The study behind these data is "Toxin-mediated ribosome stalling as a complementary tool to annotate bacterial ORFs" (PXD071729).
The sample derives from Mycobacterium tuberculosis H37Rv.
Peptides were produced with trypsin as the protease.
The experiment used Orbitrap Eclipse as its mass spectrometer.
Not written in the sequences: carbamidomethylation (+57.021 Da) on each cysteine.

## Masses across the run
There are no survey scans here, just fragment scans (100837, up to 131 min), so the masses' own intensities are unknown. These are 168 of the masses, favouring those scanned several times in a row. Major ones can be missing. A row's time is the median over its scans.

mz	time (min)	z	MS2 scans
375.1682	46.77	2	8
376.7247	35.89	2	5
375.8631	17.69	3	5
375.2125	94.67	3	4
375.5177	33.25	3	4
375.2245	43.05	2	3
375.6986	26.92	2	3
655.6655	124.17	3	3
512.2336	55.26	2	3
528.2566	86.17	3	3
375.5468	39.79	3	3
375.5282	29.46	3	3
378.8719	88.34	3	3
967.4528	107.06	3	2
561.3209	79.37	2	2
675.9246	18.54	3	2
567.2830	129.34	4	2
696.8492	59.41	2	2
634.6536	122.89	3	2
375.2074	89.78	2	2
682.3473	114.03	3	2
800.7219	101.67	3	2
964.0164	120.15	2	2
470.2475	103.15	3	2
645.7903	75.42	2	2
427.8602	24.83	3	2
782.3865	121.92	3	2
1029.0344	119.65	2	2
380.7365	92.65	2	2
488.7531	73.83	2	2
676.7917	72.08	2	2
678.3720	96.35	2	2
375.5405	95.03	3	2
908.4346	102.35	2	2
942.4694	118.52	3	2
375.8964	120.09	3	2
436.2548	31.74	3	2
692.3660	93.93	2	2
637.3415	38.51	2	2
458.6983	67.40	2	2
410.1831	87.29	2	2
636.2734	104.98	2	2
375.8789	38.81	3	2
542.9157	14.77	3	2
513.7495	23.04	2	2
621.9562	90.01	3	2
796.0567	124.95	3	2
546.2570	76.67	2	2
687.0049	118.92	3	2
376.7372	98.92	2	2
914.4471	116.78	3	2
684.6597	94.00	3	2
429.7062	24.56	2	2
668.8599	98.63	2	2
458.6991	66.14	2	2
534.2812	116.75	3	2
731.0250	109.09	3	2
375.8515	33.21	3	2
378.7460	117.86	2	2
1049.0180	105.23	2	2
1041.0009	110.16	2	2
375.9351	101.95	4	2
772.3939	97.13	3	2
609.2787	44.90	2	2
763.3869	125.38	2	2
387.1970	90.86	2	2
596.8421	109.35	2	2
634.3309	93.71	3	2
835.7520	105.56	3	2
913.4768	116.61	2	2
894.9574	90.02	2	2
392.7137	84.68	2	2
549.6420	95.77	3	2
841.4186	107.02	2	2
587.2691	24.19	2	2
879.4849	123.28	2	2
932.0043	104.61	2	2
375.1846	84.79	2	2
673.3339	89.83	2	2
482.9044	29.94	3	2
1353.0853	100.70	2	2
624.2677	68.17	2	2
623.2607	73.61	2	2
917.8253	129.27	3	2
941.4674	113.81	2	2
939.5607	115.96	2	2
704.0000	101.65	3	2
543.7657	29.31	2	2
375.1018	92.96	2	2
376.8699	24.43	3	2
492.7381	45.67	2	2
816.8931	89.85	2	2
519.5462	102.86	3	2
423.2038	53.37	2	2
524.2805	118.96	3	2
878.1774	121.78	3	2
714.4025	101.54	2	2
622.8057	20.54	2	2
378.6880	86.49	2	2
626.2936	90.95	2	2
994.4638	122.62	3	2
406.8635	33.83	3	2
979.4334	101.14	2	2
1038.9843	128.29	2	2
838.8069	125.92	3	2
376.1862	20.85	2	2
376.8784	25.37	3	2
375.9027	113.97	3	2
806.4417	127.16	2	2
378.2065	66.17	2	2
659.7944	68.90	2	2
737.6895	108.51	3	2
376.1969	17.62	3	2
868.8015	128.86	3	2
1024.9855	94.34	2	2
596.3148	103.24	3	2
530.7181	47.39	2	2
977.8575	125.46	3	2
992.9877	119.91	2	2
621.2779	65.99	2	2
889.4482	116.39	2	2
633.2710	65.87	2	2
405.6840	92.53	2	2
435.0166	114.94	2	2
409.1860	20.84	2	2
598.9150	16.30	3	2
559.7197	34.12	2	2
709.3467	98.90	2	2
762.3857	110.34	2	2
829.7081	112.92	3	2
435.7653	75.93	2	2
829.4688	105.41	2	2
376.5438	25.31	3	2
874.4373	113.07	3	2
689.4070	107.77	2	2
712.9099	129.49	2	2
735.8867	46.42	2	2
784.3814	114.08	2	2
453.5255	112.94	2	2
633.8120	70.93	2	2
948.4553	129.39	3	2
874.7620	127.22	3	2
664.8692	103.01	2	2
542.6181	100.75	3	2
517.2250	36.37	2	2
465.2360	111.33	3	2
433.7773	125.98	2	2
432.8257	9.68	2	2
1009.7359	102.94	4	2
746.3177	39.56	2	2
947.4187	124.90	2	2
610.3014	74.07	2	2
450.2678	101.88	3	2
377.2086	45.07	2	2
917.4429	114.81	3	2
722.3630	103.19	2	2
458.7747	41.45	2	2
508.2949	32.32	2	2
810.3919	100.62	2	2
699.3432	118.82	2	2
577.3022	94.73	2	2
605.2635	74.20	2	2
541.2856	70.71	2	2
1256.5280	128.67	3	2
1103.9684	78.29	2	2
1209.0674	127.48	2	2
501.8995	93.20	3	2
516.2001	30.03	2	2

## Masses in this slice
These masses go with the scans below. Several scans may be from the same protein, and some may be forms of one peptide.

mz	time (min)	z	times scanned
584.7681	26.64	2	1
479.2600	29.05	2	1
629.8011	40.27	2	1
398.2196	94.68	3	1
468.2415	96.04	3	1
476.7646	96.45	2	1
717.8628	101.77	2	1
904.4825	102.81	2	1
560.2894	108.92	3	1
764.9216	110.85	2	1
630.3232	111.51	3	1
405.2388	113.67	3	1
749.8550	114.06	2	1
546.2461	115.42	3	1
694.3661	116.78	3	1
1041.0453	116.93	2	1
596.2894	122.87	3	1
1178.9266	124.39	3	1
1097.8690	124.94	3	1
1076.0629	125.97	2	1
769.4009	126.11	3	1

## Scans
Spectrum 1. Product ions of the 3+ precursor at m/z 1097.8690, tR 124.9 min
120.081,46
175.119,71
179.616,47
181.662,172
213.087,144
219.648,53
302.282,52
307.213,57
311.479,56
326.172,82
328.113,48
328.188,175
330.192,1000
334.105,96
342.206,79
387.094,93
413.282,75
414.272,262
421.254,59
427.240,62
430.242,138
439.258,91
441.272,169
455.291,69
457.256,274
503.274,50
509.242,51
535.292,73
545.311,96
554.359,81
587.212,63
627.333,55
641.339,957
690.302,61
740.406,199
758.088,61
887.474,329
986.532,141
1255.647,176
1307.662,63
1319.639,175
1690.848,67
Proposed sequence: QDCVTGSSTVASLDPDLLIGEM[Oxidation]VFVPNPSAR (prob. 60%)
Peaks accounted for:
mz,ion
120.081,immonium F
175.119,y(1)
326.172,internal LDP
328.113,internal DPD
334.105,internal GEM[Oxidation]
342.206,internal DLL
387.094,b(3)-NH3
430.242,y(4)
439.258,internal PDLL
587.212,b(5)-NH3
641.339,y(6)
740.406,y(7)
887.474,y(8)
986.532,y(9)
1255.647,y(12)-CH4SO
1307.662,y(25)-NH3++
1319.639,y(12)

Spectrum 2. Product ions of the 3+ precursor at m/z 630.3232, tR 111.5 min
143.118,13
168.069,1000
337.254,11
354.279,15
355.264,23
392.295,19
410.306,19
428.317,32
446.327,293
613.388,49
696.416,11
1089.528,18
Proposed sequence: no reliable match

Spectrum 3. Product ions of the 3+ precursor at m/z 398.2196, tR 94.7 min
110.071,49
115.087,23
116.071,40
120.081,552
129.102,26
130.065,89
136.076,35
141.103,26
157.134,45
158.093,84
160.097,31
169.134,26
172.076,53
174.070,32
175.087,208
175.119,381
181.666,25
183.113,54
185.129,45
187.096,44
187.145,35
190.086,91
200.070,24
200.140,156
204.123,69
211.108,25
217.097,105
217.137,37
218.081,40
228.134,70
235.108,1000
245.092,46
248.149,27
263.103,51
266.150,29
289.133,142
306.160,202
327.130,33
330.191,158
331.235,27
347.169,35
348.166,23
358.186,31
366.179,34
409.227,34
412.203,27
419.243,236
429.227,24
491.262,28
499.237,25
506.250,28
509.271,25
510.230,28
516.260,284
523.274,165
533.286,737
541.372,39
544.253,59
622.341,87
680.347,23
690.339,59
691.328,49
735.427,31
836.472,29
Proposed sequence: INETLVGGPHR (prob. 99%)
Peaks accounted for:
mz,ion
110.071,immonium H
158.093,y(1)-NH3
175.119,y(1)
200.140,a(2)
211.108,b(2)-NH3
228.134,b(2)
409.227,y(3)
506.250,y(5)-NH3
523.274,y(5)
622.341,y(6)
735.427,y(7)
836.472,y(8)

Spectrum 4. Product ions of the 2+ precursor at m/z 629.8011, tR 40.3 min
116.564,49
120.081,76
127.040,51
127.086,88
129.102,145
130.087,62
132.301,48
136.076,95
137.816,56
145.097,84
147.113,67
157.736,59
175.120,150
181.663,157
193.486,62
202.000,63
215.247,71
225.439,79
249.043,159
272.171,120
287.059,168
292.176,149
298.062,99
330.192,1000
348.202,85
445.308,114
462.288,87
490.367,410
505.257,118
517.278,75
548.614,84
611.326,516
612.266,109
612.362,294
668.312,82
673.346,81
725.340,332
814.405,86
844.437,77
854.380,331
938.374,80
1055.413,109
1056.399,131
Proposed sequence: no peptide assigned

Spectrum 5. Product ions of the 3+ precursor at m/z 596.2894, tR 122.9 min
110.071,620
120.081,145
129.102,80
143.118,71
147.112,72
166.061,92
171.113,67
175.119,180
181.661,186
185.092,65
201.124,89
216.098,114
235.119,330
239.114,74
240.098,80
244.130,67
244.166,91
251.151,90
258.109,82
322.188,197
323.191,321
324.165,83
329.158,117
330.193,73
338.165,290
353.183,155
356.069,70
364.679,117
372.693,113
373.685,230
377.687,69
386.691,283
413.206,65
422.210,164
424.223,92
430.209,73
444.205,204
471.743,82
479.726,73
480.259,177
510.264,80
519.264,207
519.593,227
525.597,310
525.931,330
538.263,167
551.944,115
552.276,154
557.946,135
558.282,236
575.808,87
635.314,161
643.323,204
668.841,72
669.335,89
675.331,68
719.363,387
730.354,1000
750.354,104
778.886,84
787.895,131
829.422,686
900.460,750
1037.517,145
Proposed sequence: DPHTGELHAVSYSFAR (prob. 99%)
Peaks accounted for:
mz,ion
110.071,immonium H
120.081,immonium F
143.118,internal AV-CO
171.113,internal AV
175.119,y(1)
185.092,a(2)
235.119,internal PH
239.114,internal HT
251.151,internal LH
322.188,internal LHA
444.205,b(8)++
479.726,b(9)++
480.259,y(4)
510.264,y(9)-H2O++
519.264,y(9)++
525.597,y(14)+++
525.931,y(14)+++ isotope
557.946,y(15)+++
558.282,y(15)+++ isotope
575.808,y(10)++
635.314,internal PHTGEL
643.323,y(5)
668.841,y(12)++
719.363,y(13)++
730.354,y(6)
750.354,b(7)
778.886,y(14)-H2O++
787.895,y(14)++
829.422,y(7)
900.460,y(8)
1037.517,y(9)

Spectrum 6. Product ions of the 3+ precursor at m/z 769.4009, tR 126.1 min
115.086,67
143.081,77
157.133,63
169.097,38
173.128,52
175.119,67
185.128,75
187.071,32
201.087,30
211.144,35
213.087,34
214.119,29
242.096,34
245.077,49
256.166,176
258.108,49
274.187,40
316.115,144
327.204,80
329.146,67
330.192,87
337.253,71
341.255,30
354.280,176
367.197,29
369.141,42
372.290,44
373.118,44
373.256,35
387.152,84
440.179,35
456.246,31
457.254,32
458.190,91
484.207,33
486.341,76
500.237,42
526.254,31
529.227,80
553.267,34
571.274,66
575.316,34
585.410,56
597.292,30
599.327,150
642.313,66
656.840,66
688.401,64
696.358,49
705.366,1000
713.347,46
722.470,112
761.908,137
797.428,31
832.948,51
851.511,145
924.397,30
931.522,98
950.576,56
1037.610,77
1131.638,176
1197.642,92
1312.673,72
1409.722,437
Proposed sequence: AAADEALAAIPDCSVEHVLVVR (prob. 99%)
Peaks accounted for:
mz,ion
115.086,a(2)
143.081,b(2)
157.133,internal AL-CO
175.119,y(1)
185.128,internal AL
187.071,internal AD
201.087,internal EA
211.144,internal IP
213.087,internal PD
214.119,b(3)
245.077,internal DE
256.166,internal ALA
258.108,internal AAD
274.187,y(2)
316.115,internal ADE
327.204,internal ALAA
329.146,b(4)
373.118,internal PDC
373.256,y(3)
387.152,internal AADE
440.179,b(5)-H2O
458.190,b(5)
486.341,y(4)
529.227,b(6)
585.410,y(5)
599.327,y(10)++
642.313,b(7)
656.840,y(11)++
696.358,y(12)-H2O++
705.366,y(12)++
713.347,b(8)
722.470,y(6)
761.908,y(13)++
797.428,y(14)++
832.948,y(15)++
851.511,y(7)
950.576,y(8)
1037.610,y(9)
1197.642,y(10)
1312.673,y(11)
1409.722,y(12)

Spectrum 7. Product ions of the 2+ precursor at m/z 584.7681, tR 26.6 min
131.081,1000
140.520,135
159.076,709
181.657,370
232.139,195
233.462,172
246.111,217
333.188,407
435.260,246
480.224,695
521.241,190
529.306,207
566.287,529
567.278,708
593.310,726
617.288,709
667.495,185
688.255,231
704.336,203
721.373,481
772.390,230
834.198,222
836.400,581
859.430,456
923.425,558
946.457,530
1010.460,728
Proposed sequence: SASSDQLM[Oxidation]TGR (prob. 99%)
Peaks accounted for:
mz,ion
131.081,a(2)
159.076,b(2)
232.139,y(2)
246.111,b(3)
333.188,y(3)
480.224,y(4)
593.310,y(5)
704.336,y(6)-NH3
721.373,y(6)
836.400,y(7)
859.430,y(8)-CH4SO
923.425,y(8)
946.457,y(9)-CH4SO
1010.460,y(9)

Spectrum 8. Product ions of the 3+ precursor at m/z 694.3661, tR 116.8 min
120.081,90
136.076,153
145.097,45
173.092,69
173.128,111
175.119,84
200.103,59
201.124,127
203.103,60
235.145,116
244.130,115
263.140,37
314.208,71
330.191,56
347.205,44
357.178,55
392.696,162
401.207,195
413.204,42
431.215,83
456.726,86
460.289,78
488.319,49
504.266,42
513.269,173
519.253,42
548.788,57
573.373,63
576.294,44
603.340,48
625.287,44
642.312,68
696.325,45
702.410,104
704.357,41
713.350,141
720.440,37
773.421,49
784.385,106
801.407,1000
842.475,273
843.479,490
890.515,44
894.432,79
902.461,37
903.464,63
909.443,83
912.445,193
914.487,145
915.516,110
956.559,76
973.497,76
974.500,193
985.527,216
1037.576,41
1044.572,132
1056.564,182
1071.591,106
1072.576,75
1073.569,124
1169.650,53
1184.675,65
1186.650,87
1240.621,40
Proposed sequence: QAAEELAAQLAALPQQCLR (prob. 99%)
Peaks accounted for:
mz,ion
175.119,y(1)
200.103,b(2)
392.696,y(6)-NH3++
401.207,y(6)++
576.294,y(4)
625.287,b(6)-NH3
642.312,b(6)
696.325,b(7)-NH3
704.357,y(5)
713.350,b(7)
784.385,b(8)
801.407,y(6)
894.432,b(9)-H2O
912.445,b(9)
914.487,y(7)
985.527,y(8)
1056.564,y(9)
1169.650,y(10)

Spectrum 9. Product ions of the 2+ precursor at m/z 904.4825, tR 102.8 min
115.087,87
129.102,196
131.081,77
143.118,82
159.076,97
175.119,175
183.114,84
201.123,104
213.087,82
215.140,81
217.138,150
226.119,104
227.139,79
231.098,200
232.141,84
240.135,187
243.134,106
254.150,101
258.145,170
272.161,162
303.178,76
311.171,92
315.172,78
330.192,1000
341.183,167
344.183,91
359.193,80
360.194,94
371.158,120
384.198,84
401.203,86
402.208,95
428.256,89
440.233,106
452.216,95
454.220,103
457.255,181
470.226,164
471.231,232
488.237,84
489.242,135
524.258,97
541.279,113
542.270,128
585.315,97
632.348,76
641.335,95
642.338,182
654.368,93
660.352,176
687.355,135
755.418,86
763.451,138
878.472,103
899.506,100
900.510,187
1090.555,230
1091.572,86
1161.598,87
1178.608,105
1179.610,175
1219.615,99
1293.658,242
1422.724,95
Proposed sequence: TGIIEGGPNTNVLTHAGR as its M+1 isotope (prob. 99%)
Peaks accounted for:
mz,ion
131.081,a(2)
159.076,b(2)
175.119,y(1)
232.141,y(2)
254.150,b(3)-H2O
272.161,b(3)
303.178,y(3)
440.233,y(4)
524.258,y(5)-NH3
541.279,y(5)
654.368,y(6)
1161.598,y(11)-H2O
1179.610,y(11)
1219.615,y(12)-NH3
1293.658,y(13)
1422.724,y(14)

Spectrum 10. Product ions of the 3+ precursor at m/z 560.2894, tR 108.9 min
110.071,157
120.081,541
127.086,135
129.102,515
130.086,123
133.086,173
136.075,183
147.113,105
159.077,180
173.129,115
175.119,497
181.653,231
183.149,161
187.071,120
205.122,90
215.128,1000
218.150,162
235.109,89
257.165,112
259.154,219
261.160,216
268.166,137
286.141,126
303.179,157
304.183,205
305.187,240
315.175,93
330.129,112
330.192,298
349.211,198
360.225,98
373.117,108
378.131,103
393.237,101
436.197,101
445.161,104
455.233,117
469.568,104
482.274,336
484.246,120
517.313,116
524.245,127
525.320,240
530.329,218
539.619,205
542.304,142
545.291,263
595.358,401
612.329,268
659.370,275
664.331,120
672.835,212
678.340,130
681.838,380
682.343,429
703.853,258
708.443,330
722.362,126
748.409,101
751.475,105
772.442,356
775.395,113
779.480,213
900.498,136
Proposed sequence: FDDVDITTLEGAALAK (prob. 90%)
Peaks accounted for:
mz,ion
120.081,immonium F
129.102,y(1)-H2O
130.086,y(1)-NH3
147.113,y(1)
218.150,y(2)
235.109,a(2)
330.192,y(7)++
378.131,b(3)
530.329,y(6)
659.370,y(7)
772.442,y(8)
Apparently also in the isolation window: LRPDILAQGQQVAAAK, 3+, precursor 560.33. Ions: y(4) 360.225, b(4) 482.274, b(5) 595.358, b(6) 708.443, b(7) 779.480

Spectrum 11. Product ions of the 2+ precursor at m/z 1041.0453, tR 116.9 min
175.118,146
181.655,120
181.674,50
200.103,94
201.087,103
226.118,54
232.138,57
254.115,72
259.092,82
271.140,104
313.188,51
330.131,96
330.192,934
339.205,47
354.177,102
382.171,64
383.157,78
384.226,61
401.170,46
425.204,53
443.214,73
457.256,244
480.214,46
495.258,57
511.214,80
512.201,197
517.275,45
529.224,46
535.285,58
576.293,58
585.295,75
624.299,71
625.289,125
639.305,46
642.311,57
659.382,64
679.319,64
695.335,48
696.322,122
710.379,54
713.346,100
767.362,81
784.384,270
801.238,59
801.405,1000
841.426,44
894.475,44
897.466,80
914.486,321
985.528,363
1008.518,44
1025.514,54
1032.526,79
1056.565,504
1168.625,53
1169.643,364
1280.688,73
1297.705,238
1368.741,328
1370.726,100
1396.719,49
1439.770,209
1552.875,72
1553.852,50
The same neutral mass as scan 8, at another charge and at about the same time. Recurring here: that scan's b(8), y(1), y(4), y(6), y(7), y(8), y(9) and y(10).
Proposed sequence: QAAEELAAQLAALPQQCLR (prob. 99%)
Peaks accounted for:
mz,ion
175.118,y(1)
200.103,b(2)
201.087,internal AE
226.118,internal PQ
254.115,b(3)-NH3
259.092,internal EE
271.140,b(3)
313.188,internal AQL
330.131,internal AEE
339.205,internal LPQ
354.177,internal PQQ
382.171,b(4)-H2O
383.157,b(4)-NH3
384.226,internal LAAQ
443.214,internal AEEL
511.214,b(5)-H2O
512.201,b(5)-NH3
529.224,b(5)
576.293,y(4)
624.299,b(6)-H2O
625.289,b(6)-NH3
642.311,b(6)
695.335,b(7)-H2O
696.322,b(7)-NH3
713.346,b(7)
767.362,b(8)-NH3
784.384,b(8)
801.405,y(6)
897.466,y(7)-NH3
914.486,y(7)
985.528,y(8)
1025.514,b(10)
1032.526,p-NH3++
1056.565,y(9)
1169.643,y(10)
1280.688,b(13)
1297.705,y(11)
1368.741,y(12)
1439.770,y(13)
1552.875,y(14)

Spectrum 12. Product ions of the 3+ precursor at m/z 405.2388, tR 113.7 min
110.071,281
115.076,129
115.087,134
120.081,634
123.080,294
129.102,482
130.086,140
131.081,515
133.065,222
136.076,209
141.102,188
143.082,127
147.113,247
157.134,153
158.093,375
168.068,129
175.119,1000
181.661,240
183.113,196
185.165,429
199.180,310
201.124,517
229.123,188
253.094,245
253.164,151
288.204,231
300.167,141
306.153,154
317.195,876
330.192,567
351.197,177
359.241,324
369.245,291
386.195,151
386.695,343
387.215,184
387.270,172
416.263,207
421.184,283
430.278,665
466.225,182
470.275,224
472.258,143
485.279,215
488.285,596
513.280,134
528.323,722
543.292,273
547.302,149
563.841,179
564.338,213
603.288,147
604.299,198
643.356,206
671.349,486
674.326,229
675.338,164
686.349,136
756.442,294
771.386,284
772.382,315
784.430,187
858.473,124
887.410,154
Proposed sequence: SALRDQLLAAR (prob. 99%)
Peaks accounted for:
mz,ion
131.081,a(2)
158.093,y(1)-NH3
175.119,y(1)
300.167,y(3)-NH3
317.195,y(3)
430.278,y(4)
513.280,internal LRDQ
528.323,y(9)++
543.292,b(5)
563.841,y(10)++
564.338,y(10)++ isotope
643.356,a(6)
671.349,b(6)
756.442,a(7)
784.430,b(7)

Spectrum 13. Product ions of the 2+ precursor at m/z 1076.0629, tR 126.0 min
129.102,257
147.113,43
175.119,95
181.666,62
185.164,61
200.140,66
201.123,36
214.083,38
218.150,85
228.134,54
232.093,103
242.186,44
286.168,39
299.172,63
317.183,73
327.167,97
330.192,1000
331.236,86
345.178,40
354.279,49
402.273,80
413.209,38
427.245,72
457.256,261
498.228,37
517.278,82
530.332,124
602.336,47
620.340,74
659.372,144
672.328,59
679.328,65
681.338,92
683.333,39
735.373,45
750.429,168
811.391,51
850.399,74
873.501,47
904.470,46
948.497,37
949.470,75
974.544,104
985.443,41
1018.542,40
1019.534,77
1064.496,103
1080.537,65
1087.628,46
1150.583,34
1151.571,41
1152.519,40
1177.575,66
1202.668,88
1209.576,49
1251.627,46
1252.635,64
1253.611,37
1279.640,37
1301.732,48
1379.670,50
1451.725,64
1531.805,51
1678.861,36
Relative to scan 10, this peptide measures about 472.26 Da heavier. Recurring here: scan 10's y(1), y(2), y(6) and y(7). Shifted by that mass: that scan's b(3) to 850.399 (b(8) here).
Proposed sequence: SGSIKFDDVDITTLEGAALAK (prob. 99%)
Peaks accounted for:
mz,ion
129.102,y(1)-H2O
147.113,y(1)
200.140,y(2)-H2O
201.123,y(2)-NH3
214.083,b(3)-H2O
218.150,y(2)
232.093,b(3)
317.183,a(4)
327.167,b(4)-H2O
331.236,y(3)
345.178,b(4)
402.273,y(4)
530.332,y(6)
602.336,b(6)-H2O
620.340,b(6)
659.372,y(7)
681.338,b(13)-H2O++
735.373,b(7)
811.391,b(15)++
850.399,b(8)
873.501,y(9)
949.470,b(9)
974.544,y(10)
1064.496,b(10)
1087.628,y(11)
1177.575,b(11)
1202.668,y(12)
1301.732,y(13)
1379.670,b(13)
1531.805,y(15)
1678.861,y(16)

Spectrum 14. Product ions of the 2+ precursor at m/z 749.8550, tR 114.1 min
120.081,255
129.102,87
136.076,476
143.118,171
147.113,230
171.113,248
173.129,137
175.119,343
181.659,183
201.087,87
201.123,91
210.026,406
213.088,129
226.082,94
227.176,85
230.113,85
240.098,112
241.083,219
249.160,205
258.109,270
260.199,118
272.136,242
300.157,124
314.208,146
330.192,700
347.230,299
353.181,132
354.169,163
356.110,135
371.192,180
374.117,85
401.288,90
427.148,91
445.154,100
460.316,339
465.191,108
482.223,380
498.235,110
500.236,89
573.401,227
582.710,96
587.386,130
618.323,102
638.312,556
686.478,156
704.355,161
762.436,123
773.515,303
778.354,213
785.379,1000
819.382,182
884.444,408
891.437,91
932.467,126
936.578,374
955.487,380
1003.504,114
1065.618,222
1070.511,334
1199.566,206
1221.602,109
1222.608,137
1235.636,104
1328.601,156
Proposed sequence: VAEEDAVFGVFCR (prob. 99%)
Peaks accounted for:
mz,ion
120.081,immonium F
143.118,a(2)
171.113,b(2)
175.119,y(1)
300.157,b(3)
465.191,y(3)-NH3
482.223,y(3)
638.312,y(5)
785.379,y(6)
884.444,y(7)
955.487,y(8)
1070.511,y(9)
1199.566,y(10)
1328.601,y(11)

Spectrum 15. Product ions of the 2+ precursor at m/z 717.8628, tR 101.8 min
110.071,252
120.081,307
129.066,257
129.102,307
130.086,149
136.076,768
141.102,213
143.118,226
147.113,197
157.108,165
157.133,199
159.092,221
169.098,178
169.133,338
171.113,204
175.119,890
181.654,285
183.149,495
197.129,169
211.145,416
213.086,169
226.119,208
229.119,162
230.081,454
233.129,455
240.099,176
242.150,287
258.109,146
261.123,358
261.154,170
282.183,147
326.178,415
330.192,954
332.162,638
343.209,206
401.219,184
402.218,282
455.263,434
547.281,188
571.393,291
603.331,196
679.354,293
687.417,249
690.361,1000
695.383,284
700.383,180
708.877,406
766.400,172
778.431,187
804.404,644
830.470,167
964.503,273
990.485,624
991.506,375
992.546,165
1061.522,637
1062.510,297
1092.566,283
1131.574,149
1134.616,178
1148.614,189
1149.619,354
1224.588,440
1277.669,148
Proposed sequence: LPYAWNPSYPAR (prob. 99%)
Peaks accounted for:
mz,ion
136.076,immonium Y
157.108,y(1)-H2O
159.092,immonium W
175.119,y(1)
183.149,a(2)
211.145,b(2)
332.162,internal PYA
343.209,y(3)
690.361,y(6)
804.404,y(7)
990.485,y(8)
1061.522,y(9)
1224.588,y(10)

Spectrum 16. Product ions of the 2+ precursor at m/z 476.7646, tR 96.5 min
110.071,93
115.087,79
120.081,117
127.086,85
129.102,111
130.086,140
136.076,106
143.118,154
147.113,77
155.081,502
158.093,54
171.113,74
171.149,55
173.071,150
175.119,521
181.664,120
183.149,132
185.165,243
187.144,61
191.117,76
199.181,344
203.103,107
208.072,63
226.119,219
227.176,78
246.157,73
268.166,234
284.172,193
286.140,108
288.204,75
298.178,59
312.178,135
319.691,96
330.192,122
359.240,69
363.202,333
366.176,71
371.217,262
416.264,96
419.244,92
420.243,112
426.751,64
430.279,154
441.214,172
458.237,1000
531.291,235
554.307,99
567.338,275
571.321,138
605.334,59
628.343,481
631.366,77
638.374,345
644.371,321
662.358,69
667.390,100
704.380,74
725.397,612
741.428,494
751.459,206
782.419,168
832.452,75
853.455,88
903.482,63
Proposed sequence: VADLIEHR (prob. 99%)
Peaks accounted for:
mz,ion
110.071,immonium H
143.118,a(2)
158.093,y(1)-NH3
171.113,b(2)
175.119,y(1)
286.140,b(3)
312.178,y(2)
554.307,y(4)
667.390,y(5)
782.419,y(6)
853.455,y(7)
Apparently also in the isolation window: LLPGLPADR, 2+, precursor 476.29. Ions: b(2) 227.176, y(4) 458.237, y(5) 571.321, y(6) 628.343, y(7) 725.397

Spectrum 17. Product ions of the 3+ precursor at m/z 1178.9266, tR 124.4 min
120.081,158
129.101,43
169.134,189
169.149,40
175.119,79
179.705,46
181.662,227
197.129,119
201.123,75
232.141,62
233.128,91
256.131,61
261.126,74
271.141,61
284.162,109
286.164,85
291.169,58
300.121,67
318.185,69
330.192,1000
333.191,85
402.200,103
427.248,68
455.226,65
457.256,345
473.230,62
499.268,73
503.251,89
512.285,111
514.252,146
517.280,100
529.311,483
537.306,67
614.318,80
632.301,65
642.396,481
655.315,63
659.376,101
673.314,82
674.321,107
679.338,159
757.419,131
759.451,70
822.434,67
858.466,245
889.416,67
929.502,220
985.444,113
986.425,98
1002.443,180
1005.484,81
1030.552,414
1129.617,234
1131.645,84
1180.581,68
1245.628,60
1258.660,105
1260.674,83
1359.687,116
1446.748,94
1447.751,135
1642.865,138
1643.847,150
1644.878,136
Proposed sequence: TTAQAAESQNPYLEGFLAPVSTEVTATDLPVTGR (prob. 99%)
Peaks accounted for:
mz,ion
120.081,immonium F
169.134,internal PV-CO
175.119,y(1)
197.129,internal PV
201.123,internal VT
232.141,y(2)
256.131,b(3)-H2O
271.141,internal AQA
284.162,internal PVS
333.191,y(3)
402.200,b(4)
455.226,b(5)-H2O
473.230,b(5)
503.251,internal PYLE
512.285,y(5)-NH3
514.252,internal PVSTE
529.311,y(5)
642.396,y(6)
655.315,b(7)-H2O
673.314,b(7)
757.419,y(7)
858.466,y(8)
929.502,y(9)
1002.443,b(10)
1030.552,y(10)
1129.617,y(11)
1258.660,y(12)
1359.687,y(13)
1446.748,y(14)
1447.751,y(14) isotope
1642.865,y(16)

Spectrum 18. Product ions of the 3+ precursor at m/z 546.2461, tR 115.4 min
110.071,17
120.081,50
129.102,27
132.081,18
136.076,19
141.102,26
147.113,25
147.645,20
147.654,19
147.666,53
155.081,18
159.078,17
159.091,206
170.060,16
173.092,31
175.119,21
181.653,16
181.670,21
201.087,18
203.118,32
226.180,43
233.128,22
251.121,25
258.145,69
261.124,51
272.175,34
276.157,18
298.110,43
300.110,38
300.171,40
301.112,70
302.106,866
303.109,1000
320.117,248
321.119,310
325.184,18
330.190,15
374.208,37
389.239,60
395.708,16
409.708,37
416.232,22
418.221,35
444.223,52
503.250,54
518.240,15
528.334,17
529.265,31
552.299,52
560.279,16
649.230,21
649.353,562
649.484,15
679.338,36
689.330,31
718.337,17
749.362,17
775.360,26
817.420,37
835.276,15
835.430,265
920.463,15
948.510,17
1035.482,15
Proposed sequence: AEDDGILM[Oxidation]GYGWHR as its M+1 isotope (prob. 40%)
Peaks accounted for:
mz,ion
110.071,immonium H
136.076,immonium Y
159.091,immonium W
173.092,a(2)
175.119,y(1)
201.087,b(2)
518.240,y(8)++
718.337,y(5)
775.360,y(6)
1035.482,y(8)

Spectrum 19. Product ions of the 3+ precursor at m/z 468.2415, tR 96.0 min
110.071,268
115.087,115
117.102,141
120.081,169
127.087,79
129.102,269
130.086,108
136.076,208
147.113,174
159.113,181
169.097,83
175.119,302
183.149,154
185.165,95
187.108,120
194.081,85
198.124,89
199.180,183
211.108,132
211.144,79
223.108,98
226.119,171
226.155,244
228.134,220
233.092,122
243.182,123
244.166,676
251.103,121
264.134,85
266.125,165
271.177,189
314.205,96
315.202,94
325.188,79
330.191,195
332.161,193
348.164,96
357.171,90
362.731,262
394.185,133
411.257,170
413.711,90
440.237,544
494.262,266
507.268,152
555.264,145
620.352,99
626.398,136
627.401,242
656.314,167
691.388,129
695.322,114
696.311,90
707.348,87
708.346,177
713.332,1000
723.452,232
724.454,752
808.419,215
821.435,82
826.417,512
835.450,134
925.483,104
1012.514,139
Proposed sequence: VQYSVIGTDGHAR (prob. 99%)
Peaks accounted for:
mz,ion
110.071,immonium H
136.076,immonium Y
175.119,y(1)
211.108,b(2)-NH3
228.134,b(2)
266.125,internal GHA
348.164,y(7)-H2O++
357.171,y(7)++
413.711,y(8)++
440.237,y(4)
555.264,y(5)
656.314,y(6)
695.322,y(7)-H2O
696.311,y(7)-NH3
713.332,y(7)
826.417,y(8)
925.483,y(9)
1012.514,y(10)

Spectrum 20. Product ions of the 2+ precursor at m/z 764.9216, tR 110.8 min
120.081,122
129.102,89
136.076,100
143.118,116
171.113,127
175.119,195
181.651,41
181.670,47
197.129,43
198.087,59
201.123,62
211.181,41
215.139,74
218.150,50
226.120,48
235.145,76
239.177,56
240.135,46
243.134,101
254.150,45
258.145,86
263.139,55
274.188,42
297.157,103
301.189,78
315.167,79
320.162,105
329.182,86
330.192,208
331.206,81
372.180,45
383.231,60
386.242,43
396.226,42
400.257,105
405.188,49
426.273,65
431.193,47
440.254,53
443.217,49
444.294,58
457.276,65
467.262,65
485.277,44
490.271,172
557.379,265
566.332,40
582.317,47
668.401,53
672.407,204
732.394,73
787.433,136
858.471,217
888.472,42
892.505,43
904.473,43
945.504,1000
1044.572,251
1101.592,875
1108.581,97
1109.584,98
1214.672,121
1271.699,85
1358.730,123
Proposed sequence: VASGLGVSADDLLGVR (prob. 99%)
Peaks accounted for:
mz,ion
143.118,a(2)
171.113,b(2)
175.119,y(1)
240.135,b(3)-H2O
258.145,b(3)
274.188,y(2)
297.157,b(4)-H2O
315.167,b(4)
329.182,internal ASGL
331.206,y(3)
444.294,y(4)
457.276,a(6)
467.262,b(6)-H2O
485.277,b(6)
557.379,y(5)
566.332,b(7)-H2O
672.407,y(6)
787.433,y(7)
858.471,y(8)
945.504,y(9)
1044.572,y(10)
1101.592,y(11)
1214.672,y(12)
1271.699,y(13)
1358.730,y(14)

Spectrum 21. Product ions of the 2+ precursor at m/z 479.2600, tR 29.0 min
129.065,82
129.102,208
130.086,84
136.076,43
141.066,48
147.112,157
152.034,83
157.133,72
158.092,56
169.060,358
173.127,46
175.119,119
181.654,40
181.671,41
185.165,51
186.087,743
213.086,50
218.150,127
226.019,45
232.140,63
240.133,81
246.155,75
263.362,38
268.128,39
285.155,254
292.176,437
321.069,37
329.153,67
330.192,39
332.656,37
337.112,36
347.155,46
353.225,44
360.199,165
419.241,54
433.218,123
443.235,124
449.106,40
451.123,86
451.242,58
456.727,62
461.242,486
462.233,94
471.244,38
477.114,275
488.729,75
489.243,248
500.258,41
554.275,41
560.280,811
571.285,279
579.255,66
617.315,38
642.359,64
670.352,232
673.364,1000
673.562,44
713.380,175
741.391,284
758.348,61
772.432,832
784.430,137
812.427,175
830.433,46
Proposed sequence: GQVLAEQGR (prob. 99%)
Peaks accounted for:
mz,ion
158.092,a(2)
169.060,b(2)-NH3
175.119,y(1)
186.087,b(2)
232.140,y(2)
268.128,b(3)-NH3
285.155,b(3)
360.199,y(3)
489.243,y(4)
560.280,y(5)
673.364,y(6)
772.432,y(7)
Apparently also in the isolation window: RGDLEVAAK, 2+, precursor 479.77. Ions: y(1) 147.112, y(2) 218.150, b(5) 571.285, b(6) 670.352, b(7) 741.391, b(8) 812.427

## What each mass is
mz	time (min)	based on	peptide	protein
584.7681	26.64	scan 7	SASSDQLM[Oxidation]TGR	Possible conserved transmembrane protein (O69662)
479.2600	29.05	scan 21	GQVLAEQGR	Possible conserved transmembrane protein (O69662)
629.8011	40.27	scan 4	unassigned	-
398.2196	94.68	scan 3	INETLVGGPHR	Rv0654
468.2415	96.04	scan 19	VQYSVIGTDGHAR	Rv0654
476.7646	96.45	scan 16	VADLIEHR	Rv2564
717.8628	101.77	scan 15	LPYAWNPSYPAR	Rv0654
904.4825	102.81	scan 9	TGIIEGGPNTNVLTHAGR as its M+1 isotope	Rv0654
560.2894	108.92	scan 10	FDDVDITTLEGAALAK	Rv2564
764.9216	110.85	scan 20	VASGLGVSADDLLGVR	Conserved protein (O53905)
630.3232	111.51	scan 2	unassigned	-
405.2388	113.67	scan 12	SALRDQLLAAR	5-formyltetrahydrofolate cyclo-ligase (O05575)
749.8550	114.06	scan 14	VAEEDAVFGVFCR	echA5
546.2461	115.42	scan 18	AEDDGILM[Oxidation]GYGWHR as its M+1 isotope (only a guess)	Rv0654, if the peptide is right
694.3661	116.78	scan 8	QAAEELAAQLAALPQQCLR	echA5
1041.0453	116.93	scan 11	QAAEELAAQLAALPQQCLR	echA5
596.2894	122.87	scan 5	DPHTGELHAVSYSFAR	Rv0654
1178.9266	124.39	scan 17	TTAQAAESQNPYLEGFLAPVSTEVTATDLPVTGR	Rv0654
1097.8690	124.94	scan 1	QDCVTGSSTVASLDPDLLIGEM[Oxidation]VFVPNPSAR (uncertain)	Rv0654, if the peptide is right
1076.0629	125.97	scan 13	SGSIKFDDVDITTLEGAALAK	Rv2564
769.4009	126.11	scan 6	AAADEALAAIPDCSVEHVLVVR	acsA

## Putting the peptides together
- Scans 3, 5, 9, 15, 17 and 19: 6 peptides of Carotenoid cleavage oxygenase (Rv0654, P9WPR5). These scans cover residues 2-35, 108-125, 166-181, 185-197, 278-289 and 382-392 of its 501 residues. Scans 1 and 18 may belong here too.
- Scans 7 and 21: 2 peptides of Possible conserved transmembrane protein (Rv3694c, O69662). These scans cover residues 51-61 and 248-256 of its 330 residues.
- Scans 8, 11 and 14: 2 peptides of Probable enoyl-CoA hydratase EchA5 (Enoyl hydrase) (Unsaturated acyl-CoA hydratase) (Crotonase) (echA5, I6Y4E8). These scans cover residues 119-131 and 186-204 of its 263 residues.
- Scans 10, 13 and 16: 3 peptides of Uncharacterized ABC transporter ATP-binding protein Rv2564 (Rv2564, P9WQI5). These scans cover residues 61-81 and 318-325 of its 330 residues.